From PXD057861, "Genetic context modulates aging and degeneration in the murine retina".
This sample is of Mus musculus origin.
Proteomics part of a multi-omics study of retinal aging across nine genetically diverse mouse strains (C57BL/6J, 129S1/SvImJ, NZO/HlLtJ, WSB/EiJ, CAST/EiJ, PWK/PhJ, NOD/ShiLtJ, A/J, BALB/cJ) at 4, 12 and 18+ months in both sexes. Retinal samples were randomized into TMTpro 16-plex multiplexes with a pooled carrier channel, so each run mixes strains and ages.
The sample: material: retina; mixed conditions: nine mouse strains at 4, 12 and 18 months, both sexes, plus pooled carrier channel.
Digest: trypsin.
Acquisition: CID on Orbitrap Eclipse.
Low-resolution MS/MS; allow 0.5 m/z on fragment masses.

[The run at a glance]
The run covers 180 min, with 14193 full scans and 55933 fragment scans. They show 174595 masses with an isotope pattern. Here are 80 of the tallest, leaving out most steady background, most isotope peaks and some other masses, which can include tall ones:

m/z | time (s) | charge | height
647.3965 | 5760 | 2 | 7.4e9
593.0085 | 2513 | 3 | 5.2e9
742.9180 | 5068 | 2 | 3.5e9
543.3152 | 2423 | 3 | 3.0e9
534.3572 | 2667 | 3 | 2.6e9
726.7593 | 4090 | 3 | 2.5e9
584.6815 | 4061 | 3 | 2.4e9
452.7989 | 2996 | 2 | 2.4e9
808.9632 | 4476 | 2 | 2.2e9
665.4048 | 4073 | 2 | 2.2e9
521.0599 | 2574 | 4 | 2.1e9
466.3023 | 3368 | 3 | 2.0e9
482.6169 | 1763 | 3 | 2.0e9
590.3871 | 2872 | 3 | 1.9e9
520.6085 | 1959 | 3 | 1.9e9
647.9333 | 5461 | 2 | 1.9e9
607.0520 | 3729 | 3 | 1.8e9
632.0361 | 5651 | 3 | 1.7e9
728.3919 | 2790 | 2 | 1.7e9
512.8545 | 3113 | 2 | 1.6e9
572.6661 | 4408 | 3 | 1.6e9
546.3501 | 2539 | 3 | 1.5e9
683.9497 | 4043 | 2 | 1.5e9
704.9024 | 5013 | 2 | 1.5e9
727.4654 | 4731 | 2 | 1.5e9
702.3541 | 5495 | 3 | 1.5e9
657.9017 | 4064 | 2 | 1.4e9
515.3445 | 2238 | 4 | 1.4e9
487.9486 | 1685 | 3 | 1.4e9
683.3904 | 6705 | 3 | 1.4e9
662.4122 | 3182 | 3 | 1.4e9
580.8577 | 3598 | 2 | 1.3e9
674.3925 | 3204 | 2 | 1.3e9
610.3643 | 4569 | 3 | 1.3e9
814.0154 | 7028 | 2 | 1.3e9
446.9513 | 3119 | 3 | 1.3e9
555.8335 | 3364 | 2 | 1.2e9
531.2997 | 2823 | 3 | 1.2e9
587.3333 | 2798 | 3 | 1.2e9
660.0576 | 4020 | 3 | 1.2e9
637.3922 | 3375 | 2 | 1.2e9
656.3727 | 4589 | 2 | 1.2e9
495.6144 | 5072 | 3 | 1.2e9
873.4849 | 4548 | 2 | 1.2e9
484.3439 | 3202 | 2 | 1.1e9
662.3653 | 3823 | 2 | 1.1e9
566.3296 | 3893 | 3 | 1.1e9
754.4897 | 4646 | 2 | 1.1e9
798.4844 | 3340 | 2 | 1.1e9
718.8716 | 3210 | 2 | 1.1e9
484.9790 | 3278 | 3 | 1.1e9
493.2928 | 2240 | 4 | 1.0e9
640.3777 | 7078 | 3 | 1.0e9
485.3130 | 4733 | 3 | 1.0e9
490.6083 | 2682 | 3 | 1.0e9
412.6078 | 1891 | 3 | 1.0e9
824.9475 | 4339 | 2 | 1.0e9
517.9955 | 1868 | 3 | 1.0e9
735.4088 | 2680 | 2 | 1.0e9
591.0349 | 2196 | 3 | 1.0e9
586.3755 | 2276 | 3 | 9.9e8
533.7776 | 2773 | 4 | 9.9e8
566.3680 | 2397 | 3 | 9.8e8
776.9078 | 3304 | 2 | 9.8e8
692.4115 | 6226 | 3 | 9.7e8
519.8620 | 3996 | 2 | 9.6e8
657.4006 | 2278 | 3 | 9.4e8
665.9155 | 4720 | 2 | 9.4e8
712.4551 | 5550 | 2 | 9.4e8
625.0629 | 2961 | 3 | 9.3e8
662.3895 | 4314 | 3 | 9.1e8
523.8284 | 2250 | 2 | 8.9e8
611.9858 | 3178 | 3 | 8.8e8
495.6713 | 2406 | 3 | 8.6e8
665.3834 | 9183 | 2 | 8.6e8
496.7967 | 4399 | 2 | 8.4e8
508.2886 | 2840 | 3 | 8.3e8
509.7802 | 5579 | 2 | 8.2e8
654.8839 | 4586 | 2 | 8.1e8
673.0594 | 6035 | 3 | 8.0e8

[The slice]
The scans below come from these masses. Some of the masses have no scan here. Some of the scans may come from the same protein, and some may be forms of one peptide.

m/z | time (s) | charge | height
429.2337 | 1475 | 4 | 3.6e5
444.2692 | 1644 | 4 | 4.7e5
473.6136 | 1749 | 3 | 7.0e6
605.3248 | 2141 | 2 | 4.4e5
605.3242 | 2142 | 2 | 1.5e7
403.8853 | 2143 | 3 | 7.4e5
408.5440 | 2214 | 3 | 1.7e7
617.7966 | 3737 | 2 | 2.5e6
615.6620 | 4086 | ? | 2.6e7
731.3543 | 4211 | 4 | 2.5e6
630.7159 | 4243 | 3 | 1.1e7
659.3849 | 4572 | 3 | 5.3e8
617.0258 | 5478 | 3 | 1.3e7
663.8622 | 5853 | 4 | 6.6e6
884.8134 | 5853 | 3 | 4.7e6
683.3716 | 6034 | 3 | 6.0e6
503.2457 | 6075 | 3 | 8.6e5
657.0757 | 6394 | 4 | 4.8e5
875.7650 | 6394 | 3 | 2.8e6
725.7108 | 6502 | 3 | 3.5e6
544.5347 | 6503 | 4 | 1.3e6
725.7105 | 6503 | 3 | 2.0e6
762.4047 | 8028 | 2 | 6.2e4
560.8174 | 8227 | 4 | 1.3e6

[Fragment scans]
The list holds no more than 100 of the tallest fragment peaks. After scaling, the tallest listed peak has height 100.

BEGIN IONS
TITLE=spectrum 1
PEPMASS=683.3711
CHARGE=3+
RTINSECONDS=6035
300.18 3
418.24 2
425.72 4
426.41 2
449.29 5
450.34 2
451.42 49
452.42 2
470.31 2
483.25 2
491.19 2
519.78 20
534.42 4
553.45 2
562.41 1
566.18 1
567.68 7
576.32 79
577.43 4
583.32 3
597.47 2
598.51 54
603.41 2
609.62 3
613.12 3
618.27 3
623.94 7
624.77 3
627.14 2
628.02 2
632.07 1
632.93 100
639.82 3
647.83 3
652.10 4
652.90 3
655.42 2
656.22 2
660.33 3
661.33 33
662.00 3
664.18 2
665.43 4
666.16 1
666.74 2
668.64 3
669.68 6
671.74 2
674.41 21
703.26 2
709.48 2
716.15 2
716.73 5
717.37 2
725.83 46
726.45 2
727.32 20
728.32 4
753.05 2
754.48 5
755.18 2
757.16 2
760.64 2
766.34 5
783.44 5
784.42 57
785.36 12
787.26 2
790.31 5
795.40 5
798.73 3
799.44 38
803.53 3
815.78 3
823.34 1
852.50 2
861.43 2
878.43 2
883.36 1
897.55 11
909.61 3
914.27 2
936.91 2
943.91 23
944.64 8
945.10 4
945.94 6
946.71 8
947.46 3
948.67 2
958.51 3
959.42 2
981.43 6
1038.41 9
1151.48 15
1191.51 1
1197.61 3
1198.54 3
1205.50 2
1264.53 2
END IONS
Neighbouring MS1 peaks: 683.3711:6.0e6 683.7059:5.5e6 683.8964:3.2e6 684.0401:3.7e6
Peak labels:
451.42  y1
452.42  y1 isotope
519.78  b8 2+
534.42  y7 2+
576.32  b9 2+
598.51  y2
632.93  b10 2+
661.33  b11 2+
725.83  b12 2+
727.32  y3
728.32  y3 isotope
784.42  y4
785.36  y4 isotope
795.40  b5
799.44  b13 2+
897.55  y5
981.43  b7
1038.41  b8
1151.48  b9
1264.53  b10
Ranked matches: {"(tmtpro)-SGTNMGEGLLGEFK(tmtpro)": "99%"}
Protein: Diacylglycerol kinase epsilon (Dgke, Q9R1C6)

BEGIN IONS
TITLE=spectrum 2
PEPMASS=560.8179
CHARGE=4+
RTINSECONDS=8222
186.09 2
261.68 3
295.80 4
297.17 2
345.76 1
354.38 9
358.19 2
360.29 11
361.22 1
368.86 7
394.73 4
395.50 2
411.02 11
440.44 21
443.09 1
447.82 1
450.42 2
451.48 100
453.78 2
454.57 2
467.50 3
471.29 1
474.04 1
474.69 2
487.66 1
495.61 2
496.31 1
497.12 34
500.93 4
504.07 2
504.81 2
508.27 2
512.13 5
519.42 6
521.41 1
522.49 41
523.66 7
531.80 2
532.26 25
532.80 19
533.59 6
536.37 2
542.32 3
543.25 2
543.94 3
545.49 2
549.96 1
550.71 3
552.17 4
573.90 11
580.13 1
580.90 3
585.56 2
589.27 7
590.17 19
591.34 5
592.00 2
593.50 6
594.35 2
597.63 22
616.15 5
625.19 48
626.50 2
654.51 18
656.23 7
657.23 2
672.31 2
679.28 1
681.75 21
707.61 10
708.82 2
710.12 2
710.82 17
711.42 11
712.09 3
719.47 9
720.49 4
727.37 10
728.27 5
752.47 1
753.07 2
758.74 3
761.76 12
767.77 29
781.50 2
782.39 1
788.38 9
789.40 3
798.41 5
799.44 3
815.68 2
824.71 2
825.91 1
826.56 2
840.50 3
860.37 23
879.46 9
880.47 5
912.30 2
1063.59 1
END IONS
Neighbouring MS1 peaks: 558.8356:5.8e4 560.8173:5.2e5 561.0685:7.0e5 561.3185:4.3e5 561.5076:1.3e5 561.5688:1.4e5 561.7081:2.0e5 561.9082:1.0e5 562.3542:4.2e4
Peak labels:
354.38  y4 2+
360.29  b4 2+
411.02  y5 2+
440.44  b5 2+
451.48  y1
497.12  b6 2+
519.42  b2
522.49  y2
523.66  y2 isotope
532.26  y7 2+ or b7 2+
593.50  y3
594.35  y3 isotope
625.19  y9 2+
654.51  b9 2+
681.75  y10 2+
707.61  y4
710.82  b10 2+
719.47  b4
720.49  b4 isotope
761.76  y11 2+
767.77  b11 2+
824.71  b12 2+
860.37  b13 2+
879.46  b5
880.47  b5 isotope
Ranked matches: {"(tmtpro)-TIAEC(cam)LADELINAAK(tmtpro)": "99%"}
Protein: Small ribosomal subunit protein uS7 (Rps5, P97461)

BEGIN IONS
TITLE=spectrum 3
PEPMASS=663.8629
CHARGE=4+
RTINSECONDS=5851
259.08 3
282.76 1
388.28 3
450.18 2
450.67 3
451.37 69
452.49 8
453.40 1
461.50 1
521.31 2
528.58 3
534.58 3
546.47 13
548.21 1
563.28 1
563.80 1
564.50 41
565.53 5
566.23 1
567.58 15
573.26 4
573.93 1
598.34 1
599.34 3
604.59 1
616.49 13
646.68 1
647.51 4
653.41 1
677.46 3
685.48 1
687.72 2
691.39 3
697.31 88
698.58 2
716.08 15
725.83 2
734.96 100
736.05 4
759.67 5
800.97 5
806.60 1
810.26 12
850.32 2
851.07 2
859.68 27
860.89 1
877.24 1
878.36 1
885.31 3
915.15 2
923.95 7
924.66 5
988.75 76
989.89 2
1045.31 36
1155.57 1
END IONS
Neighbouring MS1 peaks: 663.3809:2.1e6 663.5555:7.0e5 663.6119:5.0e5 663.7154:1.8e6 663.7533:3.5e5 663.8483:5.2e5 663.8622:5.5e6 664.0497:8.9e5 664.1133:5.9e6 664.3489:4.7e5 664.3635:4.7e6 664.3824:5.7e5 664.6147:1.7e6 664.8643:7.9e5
Peak labels:
451.37  y1
452.49  y1 isotope
546.47  b6 2+ or y2-H2O
564.50  y2
565.53  y2 isotope
716.08  b9 2+
759.67  b10 2+
800.97  b11-H2O 2+
810.26  b11 2+
859.68  b12 2+
915.15  b13-H2O 2+
923.95  b13 2+
988.75  b14 2+
1045.31  b15 2+
Ranked matches: {"(tmtpro)-ERDEEQPELSTVEELIK(tmtpro)": "99%"}
Protein: Phospholipid transfer protein C2CD2L (C2cd2l, Q80X80)

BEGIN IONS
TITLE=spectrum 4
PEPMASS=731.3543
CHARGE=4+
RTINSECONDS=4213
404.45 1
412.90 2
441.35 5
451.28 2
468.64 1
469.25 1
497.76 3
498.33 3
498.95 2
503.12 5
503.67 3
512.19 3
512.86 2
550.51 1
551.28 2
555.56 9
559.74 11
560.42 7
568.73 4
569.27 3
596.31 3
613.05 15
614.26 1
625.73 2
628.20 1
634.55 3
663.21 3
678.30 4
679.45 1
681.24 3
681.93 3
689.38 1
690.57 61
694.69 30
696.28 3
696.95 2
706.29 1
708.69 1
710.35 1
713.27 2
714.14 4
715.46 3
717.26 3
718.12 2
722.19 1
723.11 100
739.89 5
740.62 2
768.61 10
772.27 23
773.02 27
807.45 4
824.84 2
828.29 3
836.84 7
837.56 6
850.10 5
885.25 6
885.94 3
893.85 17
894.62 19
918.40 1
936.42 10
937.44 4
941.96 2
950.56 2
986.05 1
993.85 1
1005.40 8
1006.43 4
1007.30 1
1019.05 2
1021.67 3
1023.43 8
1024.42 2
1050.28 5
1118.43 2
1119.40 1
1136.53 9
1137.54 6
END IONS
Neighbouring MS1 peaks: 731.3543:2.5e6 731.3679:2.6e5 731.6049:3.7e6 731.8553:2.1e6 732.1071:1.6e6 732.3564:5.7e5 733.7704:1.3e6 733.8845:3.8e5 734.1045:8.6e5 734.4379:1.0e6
Peak labels:
451.28  y1
555.56  y7 2+
613.05  y8 2+
678.30  b3
679.45  b3 isotope
690.57  b9 2+
694.69  y9 2+
723.11  y10 2+
739.89  b10 2+
768.61  b11 2+
772.27  y11 2+
893.85  y13 2+
936.42  b5
937.44  b5 isotope
1005.40  b6-H2O
1006.43  b6-H2O isotope
1023.43  b6
1024.42  b6 isotope
1136.53  b7
1137.54  b7 isotope
Ranked matches: {"(tmtpro)-EDEEESLNEVGYDDIGGC(cam)RK(tmtpro)": "99%"}
Protein: Transitional endoplasmic reticulum ATPase (Vcp, Q01853)

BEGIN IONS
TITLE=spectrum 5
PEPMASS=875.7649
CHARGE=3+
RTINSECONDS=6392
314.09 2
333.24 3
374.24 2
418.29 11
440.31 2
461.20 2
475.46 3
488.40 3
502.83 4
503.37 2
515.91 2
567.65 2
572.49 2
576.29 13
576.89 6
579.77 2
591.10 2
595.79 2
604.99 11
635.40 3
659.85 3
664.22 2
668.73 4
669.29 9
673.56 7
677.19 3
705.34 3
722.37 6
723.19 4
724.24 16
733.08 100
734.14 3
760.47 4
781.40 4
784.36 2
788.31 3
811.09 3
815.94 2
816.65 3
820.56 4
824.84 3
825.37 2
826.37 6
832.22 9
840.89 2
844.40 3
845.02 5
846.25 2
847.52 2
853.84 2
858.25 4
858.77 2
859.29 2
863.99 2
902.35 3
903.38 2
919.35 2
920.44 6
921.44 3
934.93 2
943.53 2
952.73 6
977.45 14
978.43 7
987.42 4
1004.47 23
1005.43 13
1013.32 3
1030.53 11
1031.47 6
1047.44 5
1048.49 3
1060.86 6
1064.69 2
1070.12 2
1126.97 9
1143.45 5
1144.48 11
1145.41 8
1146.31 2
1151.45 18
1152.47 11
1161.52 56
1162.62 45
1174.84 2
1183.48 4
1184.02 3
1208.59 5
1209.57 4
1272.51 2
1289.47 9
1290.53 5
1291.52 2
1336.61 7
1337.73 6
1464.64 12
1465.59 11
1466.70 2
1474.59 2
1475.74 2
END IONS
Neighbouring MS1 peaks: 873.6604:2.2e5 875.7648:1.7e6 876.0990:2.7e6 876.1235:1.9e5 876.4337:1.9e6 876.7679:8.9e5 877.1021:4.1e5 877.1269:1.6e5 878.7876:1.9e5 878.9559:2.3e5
Peak labels:
418.29  b1
576.29  b8 2+
604.99  b9 2+
635.40  y5
669.29  b10 2+
722.37  y6
724.24  b11-H2O 2+ or b11-NH3 2+
733.08  b11 2+
760.47  b5
781.40  b12 2+
824.84  b13 2+
844.40  b14-H2O 2+
920.44  y8
921.44  y8 isotope
977.45  y9
978.43  y9 isotope
1004.47  b7
1005.43  b7 isotope
1047.44  y10-NH3
1048.49  y10-NH3 isotope
1126.97  b19 2+
1143.45  y11-H2O
1144.48  y11-NH3
1145.41  y11-NH3 isotope
1151.45  b8
1152.47  b8 isotope
1161.52  y11
1162.62  y11 isotope
1183.48  b20 2+
1208.59  b9
1209.57  b9 isotope
1272.51  y12-NH3
1289.47  y12
1290.53  y12 isotope
1336.61  b10
1337.73  b10 isotope
1464.64  b11
1465.59  b11 isotope
Ranked matches: {"(tmtpro)-LGPTSDEFGQQPSGPTSFNNQI": "99%"}
Protein: Isoform 2 of Synaptoporin (Synpr, Q8BGN8-2) (or a close relative)

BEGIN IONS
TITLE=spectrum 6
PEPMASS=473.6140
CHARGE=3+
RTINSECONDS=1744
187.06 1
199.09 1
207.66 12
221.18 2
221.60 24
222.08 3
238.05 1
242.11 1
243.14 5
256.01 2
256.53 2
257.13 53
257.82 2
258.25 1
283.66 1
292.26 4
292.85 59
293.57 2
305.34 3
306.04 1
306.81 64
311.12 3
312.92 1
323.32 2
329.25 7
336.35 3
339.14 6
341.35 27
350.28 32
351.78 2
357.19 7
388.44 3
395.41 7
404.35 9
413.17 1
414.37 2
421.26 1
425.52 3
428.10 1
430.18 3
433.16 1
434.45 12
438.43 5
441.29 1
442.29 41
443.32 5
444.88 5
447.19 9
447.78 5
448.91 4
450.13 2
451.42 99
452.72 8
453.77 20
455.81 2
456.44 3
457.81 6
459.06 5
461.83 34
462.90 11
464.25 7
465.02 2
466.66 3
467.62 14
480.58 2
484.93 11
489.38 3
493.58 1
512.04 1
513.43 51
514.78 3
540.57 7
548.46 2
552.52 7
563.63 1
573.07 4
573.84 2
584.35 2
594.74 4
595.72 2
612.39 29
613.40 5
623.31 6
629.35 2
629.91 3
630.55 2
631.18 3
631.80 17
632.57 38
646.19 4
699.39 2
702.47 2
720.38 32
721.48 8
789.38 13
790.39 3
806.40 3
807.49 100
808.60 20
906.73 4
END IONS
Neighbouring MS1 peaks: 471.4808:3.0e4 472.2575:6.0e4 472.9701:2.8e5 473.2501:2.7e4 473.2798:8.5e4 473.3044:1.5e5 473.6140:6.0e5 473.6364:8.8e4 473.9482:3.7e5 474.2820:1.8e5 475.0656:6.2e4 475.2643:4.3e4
Peak labels:
257.13  b2 2+
306.81  b3 2+
404.35  y5 2+
434.45  y1-NH3
447.19  b6-H2O 2+
451.42  y1
453.77  y6 2+
456.44  b6 2+
467.62  prec-H2O 3+
484.93  b7 2+
513.43  b2
612.39  b3
613.40  b3 isotope
623.31  y3
807.49  y5
808.60  y5 isotope
Ranked matches: {"(tmtpro)-AHVPSDGK(tmtpro)": "80%"}
Protein: ATP-binding cassette sub-family C member 4 (Abcc4, E9Q236), if the peptide is right

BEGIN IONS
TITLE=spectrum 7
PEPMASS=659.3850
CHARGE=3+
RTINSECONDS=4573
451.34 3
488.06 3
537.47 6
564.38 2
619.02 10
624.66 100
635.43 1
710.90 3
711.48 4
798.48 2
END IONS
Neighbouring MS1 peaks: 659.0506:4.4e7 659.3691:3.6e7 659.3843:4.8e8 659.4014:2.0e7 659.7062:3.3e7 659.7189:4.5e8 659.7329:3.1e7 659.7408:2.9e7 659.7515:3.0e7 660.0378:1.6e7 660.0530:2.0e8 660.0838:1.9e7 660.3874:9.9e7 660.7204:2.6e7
Peak labels: no ion series assigned
Ranked matches: unknown

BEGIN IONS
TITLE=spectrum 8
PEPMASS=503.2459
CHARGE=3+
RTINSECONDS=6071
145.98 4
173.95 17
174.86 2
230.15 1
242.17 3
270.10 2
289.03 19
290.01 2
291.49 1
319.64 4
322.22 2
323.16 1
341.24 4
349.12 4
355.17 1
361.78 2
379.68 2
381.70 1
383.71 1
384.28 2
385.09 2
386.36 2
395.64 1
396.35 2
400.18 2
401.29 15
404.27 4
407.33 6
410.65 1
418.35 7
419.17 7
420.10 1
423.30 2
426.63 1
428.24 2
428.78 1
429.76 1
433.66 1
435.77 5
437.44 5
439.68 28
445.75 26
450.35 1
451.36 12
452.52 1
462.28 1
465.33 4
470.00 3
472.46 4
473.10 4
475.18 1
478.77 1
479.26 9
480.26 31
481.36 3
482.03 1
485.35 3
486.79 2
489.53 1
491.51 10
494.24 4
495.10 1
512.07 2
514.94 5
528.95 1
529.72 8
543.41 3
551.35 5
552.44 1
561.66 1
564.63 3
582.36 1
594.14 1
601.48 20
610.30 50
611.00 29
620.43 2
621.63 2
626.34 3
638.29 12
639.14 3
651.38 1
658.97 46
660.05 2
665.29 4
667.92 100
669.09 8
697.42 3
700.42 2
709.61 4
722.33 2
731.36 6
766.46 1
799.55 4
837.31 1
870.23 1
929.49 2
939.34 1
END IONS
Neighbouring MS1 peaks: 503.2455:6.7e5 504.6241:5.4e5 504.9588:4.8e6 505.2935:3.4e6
Peak labels:
145.98  a1
173.95  b1
289.03  b2
319.64  y6 2+
423.30  y3
435.77  b8 2+
479.26  b9 2+
480.26  y4
481.36  y4 isotope
543.41  b11 2+
551.35  y5
552.44  y5 isotope
601.48  y12-H2O 2+
610.30  y12 2+
638.29  y6
639.14  y6 isotope
667.92  y13 2+
Ranked matches: {"(ac)-MDPVSQVASAGTFR": "99%"}
Protein: Isoform 2 of Synaptoporin (Synpr, Q8BGN8-2)

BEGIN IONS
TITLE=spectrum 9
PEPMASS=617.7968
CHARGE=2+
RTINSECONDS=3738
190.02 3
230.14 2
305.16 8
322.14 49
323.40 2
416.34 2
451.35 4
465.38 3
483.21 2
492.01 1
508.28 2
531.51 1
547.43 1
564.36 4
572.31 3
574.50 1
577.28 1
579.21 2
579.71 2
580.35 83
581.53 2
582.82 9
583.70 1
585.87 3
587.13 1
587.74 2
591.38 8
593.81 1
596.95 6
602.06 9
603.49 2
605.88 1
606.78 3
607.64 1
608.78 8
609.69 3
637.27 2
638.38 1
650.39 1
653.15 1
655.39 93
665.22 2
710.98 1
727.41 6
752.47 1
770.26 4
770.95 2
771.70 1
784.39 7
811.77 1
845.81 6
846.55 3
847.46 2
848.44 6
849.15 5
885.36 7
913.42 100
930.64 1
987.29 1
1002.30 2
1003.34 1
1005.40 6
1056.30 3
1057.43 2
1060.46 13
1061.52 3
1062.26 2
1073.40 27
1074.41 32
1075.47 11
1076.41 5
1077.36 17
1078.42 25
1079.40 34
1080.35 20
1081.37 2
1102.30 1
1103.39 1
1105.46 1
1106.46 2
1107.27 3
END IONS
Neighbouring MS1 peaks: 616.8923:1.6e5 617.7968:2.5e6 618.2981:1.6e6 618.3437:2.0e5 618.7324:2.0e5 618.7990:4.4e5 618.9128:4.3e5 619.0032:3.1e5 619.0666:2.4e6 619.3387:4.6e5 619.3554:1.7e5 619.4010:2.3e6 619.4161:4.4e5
Peak labels:
305.16  y2-NH3
322.14  y2
451.35  y3
465.38  b1
580.35  b2
581.53  b2 isotope
608.78  prec-H2O 2+
655.39  y5
727.41  b3
770.26  y6
784.39  b4
913.42  b5
1060.46  b6
1061.52  b6 isotope
Ranked matches: {"(tmtpro)-C(cam)DFGEFR": "99%"}
Protein: Diacylglycerol kinase epsilon (Dgke, Q9R1C6)

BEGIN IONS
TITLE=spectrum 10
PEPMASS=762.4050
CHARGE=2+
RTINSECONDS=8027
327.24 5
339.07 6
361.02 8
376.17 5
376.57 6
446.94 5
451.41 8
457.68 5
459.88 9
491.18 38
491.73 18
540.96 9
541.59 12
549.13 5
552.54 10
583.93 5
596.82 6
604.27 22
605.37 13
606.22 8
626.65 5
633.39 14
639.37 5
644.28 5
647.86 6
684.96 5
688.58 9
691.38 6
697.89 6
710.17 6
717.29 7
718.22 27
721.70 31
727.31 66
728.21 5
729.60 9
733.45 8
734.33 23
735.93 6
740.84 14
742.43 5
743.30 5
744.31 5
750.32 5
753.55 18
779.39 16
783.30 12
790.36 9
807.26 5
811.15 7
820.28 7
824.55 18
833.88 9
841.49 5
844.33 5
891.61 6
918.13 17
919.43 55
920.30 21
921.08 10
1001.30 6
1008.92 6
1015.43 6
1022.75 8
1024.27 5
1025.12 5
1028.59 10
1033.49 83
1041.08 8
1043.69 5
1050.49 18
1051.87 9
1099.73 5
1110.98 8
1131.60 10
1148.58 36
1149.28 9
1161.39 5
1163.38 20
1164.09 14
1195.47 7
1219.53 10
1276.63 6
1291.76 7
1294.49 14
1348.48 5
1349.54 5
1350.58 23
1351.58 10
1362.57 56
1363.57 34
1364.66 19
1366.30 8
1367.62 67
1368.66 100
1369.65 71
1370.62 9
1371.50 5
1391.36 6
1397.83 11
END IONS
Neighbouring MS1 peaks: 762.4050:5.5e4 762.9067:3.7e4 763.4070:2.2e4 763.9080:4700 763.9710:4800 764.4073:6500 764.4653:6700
Peak labels:
361.02  y2
376.17  b1
491.18  b2
604.27  b3
717.29  y5-NH3
734.33  y5
753.55  prec-H2O 2+
790.36  b4
919.43  b5
1015.43  y7-H2O
1033.49  y7
1050.49  b6
1148.58  y8
1163.38  b7
Ranked matches: {"(tmtpro)-ADIWEMLWR": "99%"}
Protein: Melanoma-associated antigen E1 (Magee1, Q6PCZ4)

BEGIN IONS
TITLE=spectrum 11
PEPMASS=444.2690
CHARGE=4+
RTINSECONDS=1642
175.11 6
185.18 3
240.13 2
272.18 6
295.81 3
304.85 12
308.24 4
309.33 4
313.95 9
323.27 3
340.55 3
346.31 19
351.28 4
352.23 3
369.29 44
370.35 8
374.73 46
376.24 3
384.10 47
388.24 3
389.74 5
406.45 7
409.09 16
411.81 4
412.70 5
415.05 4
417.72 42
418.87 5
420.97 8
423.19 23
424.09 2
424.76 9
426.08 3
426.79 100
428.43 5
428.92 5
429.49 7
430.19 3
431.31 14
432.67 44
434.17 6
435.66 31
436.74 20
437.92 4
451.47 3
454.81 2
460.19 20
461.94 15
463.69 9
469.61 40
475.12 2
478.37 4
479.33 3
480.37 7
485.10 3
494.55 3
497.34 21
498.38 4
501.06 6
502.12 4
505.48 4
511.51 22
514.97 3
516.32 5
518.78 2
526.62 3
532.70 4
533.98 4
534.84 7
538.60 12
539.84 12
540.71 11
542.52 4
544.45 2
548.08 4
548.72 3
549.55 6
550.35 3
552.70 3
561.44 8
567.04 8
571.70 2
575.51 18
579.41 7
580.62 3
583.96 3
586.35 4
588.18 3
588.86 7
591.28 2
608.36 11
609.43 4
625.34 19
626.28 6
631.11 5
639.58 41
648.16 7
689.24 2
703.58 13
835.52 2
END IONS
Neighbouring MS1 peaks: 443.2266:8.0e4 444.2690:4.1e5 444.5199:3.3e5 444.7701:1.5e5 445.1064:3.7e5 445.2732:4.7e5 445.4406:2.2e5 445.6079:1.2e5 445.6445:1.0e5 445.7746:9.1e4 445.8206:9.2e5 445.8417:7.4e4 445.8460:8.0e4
Peak labels:
175.11  y1
272.18  y2
346.31  b6 3+
369.29  y3
370.35  y3 isotope
384.10  b7 3+
426.79  b8 3+
469.61  b9 3+
497.34  y4
498.38  y4 isotope
575.51  b7 2+
608.36  y5-NH3
609.43  y5-NH3 isotope
625.34  y5
626.28  y5 isotope
639.58  b8 2+
703.58  b9 2+
835.52  y7
Ranked matches: {"(tmtpro)-RRPPQPIQQPPR": "99%"}
Protein: Disintegrin and metalloproteinase domain-containing protein 10 (Adam10, O35598)

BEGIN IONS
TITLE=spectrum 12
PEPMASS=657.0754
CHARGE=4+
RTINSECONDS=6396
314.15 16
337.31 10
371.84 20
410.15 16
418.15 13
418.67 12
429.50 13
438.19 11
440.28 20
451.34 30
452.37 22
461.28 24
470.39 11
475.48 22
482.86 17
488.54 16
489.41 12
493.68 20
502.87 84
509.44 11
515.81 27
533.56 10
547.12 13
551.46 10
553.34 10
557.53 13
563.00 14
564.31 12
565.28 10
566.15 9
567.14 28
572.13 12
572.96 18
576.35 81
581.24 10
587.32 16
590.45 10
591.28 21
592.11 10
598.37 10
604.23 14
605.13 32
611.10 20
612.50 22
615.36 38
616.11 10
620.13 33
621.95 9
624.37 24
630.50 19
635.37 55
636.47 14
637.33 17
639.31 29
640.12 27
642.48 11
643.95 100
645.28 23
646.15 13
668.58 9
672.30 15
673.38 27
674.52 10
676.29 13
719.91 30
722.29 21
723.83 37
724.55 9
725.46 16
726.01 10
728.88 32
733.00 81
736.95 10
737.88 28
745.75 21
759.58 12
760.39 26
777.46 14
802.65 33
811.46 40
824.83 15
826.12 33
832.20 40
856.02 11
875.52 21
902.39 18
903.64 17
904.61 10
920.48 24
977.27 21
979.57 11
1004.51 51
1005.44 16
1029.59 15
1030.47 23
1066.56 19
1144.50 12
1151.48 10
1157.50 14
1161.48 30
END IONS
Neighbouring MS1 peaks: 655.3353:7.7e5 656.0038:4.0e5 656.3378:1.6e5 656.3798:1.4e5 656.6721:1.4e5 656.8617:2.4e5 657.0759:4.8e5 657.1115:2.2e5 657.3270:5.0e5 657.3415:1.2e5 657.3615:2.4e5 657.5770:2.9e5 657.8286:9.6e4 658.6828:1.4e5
Same neutral mass as scan 5, in a different charge state and at about the same time. Shared peaks include scan 5's b7, b8, b11 2+, b13 2+, y5, y6, y8 and y11.
Peak labels:
502.87  b7 2+
635.37  y5
636.47  y5 isotope
673.38  b4
674.52  b4 isotope
722.29  y6
723.83  b11-H2O 2+
733.00  b11 2+
760.39  b5
824.83  b13 2+
875.52  b6
902.39  y8-H2O or b15 2+
920.48  y8
1004.51  b7
1005.44  b7 isotope
1151.48  b8
1161.48  y11
Ranked matches: {"(tmtpro)-LGPTSDEFGQQPSGPTSFNNQI": "90%"}
Protein: Isoform 2 of Synaptoporin (Synpr, Q8BGN8-2) (or a close relative)

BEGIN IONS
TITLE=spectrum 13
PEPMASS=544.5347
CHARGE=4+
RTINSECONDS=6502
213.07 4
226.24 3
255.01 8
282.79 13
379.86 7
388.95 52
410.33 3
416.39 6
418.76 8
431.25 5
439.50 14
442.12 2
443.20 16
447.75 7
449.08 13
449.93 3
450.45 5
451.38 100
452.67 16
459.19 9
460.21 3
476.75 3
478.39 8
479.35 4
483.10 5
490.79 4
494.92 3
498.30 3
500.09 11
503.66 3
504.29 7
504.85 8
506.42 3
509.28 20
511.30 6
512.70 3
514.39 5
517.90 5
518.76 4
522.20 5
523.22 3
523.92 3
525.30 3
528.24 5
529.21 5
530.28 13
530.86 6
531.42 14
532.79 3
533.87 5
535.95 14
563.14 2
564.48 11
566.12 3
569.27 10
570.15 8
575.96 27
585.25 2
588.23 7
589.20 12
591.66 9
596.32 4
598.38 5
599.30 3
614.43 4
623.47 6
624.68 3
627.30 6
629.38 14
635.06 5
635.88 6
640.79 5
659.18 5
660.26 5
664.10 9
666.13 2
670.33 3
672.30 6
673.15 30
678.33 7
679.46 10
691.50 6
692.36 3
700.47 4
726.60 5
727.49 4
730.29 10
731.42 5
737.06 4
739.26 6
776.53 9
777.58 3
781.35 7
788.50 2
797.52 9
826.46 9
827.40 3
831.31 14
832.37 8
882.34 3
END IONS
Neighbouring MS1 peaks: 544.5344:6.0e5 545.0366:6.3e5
Peak labels:
282.79  y2 2+
388.95  y4 2+
431.25  a3
439.50  y5 2+
451.38  y1
459.19  b3
460.21  b3 isotope
564.48  y2
588.23  b4
589.20  y8 2+
664.10  y10-H2O 2+
673.15  y10 2+
679.46  y3
730.29  b6
731.42  b6 isotope
776.53  y4
777.58  y4 isotope
797.52  b15-H2O 2+
831.31  b7
832.37  b7 isotope
Ranked matches: {"(ac)-TEWEAATPAVAETPDIK(tmtpro)": "99%"}
Protein: Small ribosomal subunit protein uS7 (Rps5, P97461)

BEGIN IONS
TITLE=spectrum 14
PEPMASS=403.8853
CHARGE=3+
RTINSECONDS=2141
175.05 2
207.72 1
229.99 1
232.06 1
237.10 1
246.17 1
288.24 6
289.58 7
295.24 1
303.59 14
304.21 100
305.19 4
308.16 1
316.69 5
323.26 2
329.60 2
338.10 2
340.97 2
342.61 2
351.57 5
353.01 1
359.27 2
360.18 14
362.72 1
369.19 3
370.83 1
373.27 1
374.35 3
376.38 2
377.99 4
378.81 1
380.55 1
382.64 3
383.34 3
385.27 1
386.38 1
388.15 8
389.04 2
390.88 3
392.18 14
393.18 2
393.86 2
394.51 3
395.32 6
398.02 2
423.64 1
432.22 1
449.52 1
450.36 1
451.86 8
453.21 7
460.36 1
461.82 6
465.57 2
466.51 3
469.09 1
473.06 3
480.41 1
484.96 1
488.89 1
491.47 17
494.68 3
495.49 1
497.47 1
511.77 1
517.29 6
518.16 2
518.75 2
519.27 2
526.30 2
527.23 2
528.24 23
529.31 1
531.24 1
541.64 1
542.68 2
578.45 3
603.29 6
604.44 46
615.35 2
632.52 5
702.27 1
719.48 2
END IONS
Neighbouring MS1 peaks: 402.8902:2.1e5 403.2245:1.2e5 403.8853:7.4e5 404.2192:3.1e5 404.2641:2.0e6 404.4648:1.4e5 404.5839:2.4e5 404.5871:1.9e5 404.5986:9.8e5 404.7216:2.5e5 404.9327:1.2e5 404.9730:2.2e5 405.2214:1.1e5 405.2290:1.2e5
Peak labels:
288.24  y2
316.69  y5 2+
360.18  y6 2+
392.18  b1
393.18  b1 isotope
491.47  b2
517.29  y4
518.16  y4 isotope
578.45  b3
Ranked matches: {"(tmtpro)-SVSDNDIR": "99%"}
Protein: Transitional endoplasmic reticulum ATPase (Vcp, Q01853)

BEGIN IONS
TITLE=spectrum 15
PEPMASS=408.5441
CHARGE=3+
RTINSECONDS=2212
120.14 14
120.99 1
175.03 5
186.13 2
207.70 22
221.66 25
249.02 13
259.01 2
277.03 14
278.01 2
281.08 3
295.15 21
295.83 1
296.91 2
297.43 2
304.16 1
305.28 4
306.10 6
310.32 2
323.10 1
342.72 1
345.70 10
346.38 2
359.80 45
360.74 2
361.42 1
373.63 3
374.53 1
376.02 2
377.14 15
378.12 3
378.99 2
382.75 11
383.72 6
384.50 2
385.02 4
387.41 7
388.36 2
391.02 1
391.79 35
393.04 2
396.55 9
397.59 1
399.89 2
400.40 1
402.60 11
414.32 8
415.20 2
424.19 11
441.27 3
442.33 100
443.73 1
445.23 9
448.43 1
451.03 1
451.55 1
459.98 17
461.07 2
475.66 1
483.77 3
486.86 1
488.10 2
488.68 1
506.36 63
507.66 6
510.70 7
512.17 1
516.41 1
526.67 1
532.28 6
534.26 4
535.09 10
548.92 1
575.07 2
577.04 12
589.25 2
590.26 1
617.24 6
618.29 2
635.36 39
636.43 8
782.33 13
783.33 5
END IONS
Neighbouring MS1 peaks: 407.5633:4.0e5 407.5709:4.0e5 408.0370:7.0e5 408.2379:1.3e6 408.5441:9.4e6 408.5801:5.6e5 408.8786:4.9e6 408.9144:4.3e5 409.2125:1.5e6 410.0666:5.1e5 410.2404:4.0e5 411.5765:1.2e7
Peak labels:
120.14  immonium F
175.03  y1
221.66  b1 2+
295.15  b2 2+
306.10  y2
359.80  b3 2+
377.14  y3
378.12  y3 isotope
382.75  y6-H2O 2+
391.79  y6 2+
402.60  prec-H2O 3+
414.32  a1
424.19  b4 2+
442.33  b1
459.98  b5 2+
506.36  y4
589.25  b2
635.36  y5
636.43  y5 isotope
782.33  y6
783.33  y6 isotope
Ranked matches: {"(tmtpro)-HFEEAMR": "99%"}
Protein: Transitional endoplasmic reticulum ATPase (Vcp, Q01853)

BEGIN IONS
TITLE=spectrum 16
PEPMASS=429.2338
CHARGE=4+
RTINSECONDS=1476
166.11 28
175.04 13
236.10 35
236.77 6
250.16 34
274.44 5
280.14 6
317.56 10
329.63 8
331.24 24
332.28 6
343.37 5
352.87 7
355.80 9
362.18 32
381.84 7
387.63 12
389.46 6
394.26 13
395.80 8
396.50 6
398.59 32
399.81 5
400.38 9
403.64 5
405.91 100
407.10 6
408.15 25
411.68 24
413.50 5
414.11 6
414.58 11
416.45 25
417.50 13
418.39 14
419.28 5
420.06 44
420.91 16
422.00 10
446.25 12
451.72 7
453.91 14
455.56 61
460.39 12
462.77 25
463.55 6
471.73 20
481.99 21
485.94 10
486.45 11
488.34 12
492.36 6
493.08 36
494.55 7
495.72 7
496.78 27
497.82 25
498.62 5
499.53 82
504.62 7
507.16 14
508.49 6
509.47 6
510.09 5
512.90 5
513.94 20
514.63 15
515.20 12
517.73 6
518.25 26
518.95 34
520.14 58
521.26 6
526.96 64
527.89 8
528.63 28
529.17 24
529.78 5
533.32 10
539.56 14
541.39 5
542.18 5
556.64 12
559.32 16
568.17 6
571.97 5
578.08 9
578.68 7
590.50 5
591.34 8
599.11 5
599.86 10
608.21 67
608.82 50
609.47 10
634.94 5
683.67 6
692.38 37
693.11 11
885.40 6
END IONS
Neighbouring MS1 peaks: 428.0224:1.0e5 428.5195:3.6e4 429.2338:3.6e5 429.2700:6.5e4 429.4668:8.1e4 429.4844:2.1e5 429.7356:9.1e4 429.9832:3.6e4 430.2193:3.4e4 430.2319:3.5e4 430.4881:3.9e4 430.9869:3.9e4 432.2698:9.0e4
Peak labels:
175.04  y1
250.16  b2 2+
329.63  y5 2+
331.24  y2
362.18  b1
398.59  y6 2+
405.91  y9 3+
446.25  y3
460.39  b5 2+
462.77  y7 2+
499.53  b2
526.96  y8 2+
528.63  b6 2+
541.39  y4-H2O
559.32  y4
608.21  y9 2+
634.94  b8 2+
692.38  b9 2+
Ranked matches: {"(tmtpro)-GHYQEHVIDRR": "99%"}
Protein: Scaffold attachment factor B2 (Safb2, Q80YR5)

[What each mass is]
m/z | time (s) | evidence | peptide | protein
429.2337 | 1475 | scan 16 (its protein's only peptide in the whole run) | (tmtpro)-GHYQEHVIDRR | Safb2 (rests on one peptide)
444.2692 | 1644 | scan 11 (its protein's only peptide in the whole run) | (tmtpro)-RRPPQPIQQPPR | Adam10 (rests on one peptide)
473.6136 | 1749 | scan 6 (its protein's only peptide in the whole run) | (tmtpro)-AHVPSDGK(tmtpro) (uncertain) | Abcc4, if the peptide is right (rests on one peptide)
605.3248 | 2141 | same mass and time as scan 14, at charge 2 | (tmtpro)-SVSDNDIR | Vcp
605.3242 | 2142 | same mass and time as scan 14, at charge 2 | (tmtpro)-SVSDNDIR | Vcp
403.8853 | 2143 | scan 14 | (tmtpro)-SVSDNDIR | Vcp
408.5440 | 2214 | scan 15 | (tmtpro)-HFEEAMR | Vcp
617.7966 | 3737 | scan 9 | (tmtpro)-C(cam)DFGEFR | Dgke
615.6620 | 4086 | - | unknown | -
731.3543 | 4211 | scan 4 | (tmtpro)-EDEEESLNEVGYDDIGGC(cam)RK(tmtpro) | Vcp
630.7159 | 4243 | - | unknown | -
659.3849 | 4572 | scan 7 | unknown | -
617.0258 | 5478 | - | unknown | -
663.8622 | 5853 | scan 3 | (tmtpro)-ERDEEQPELSTVEELIK(tmtpro) | C2cd2l
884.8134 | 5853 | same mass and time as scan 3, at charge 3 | (tmtpro)-ERDEEQPELSTVEELIK(tmtpro) | C2cd2l
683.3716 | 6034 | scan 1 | (tmtpro)-SGTNMGEGLLGEFK(tmtpro) | Dgke
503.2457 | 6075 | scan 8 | (ac)-MDPVSQVASAGTFR | Synpr
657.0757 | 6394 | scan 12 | (tmtpro)-LGPTSDEFGQQPSGPTSFNNQI | Synpr (or a close relative)
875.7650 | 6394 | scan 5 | (tmtpro)-LGPTSDEFGQQPSGPTSFNNQI | Synpr (or a close relative)
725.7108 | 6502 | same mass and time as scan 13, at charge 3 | (ac)-TEWEAATPAVAETPDIK(tmtpro) | Rps5
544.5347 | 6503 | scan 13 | (ac)-TEWEAATPAVAETPDIK(tmtpro) | Rps5
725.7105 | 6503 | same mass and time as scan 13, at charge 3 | (ac)-TEWEAATPAVAETPDIK(tmtpro) | Rps5
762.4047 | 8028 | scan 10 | (tmtpro)-ADIWEMLWR | Magee1
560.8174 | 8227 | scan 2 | (tmtpro)-TIAEC(cam)LADELINAAK(tmtpro) | Rps5

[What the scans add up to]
- Scans 1 and 9: 2 peptides of Diacylglycerol kinase epsilon (Dgke, Q9R1C6). These scans cover residues 174-180 and 225-238 of its 564 residues.
- Scans 2 and 13: 2 peptides of Small ribosomal subunit protein uS7 (Rps5, P97461). These scans cover residues 2-18 and 168-182 of its 204 residues.
- Scans 4, 14 and 15: 3 peptides of Transitional endoplasmic reticulum ATPase (Vcp, Q01853). These scans cover residues 192-211, 735-741 and 746-753 of its 806 residues.
- Scans 5, 8 and 12: 2 peptides of Isoform 2 of Synaptoporin (Synpr, Q8BGN8-2). These scans cover residues 1-14 and 264-285 of its 285 residues. 1 of the peptides could also come from a close relative.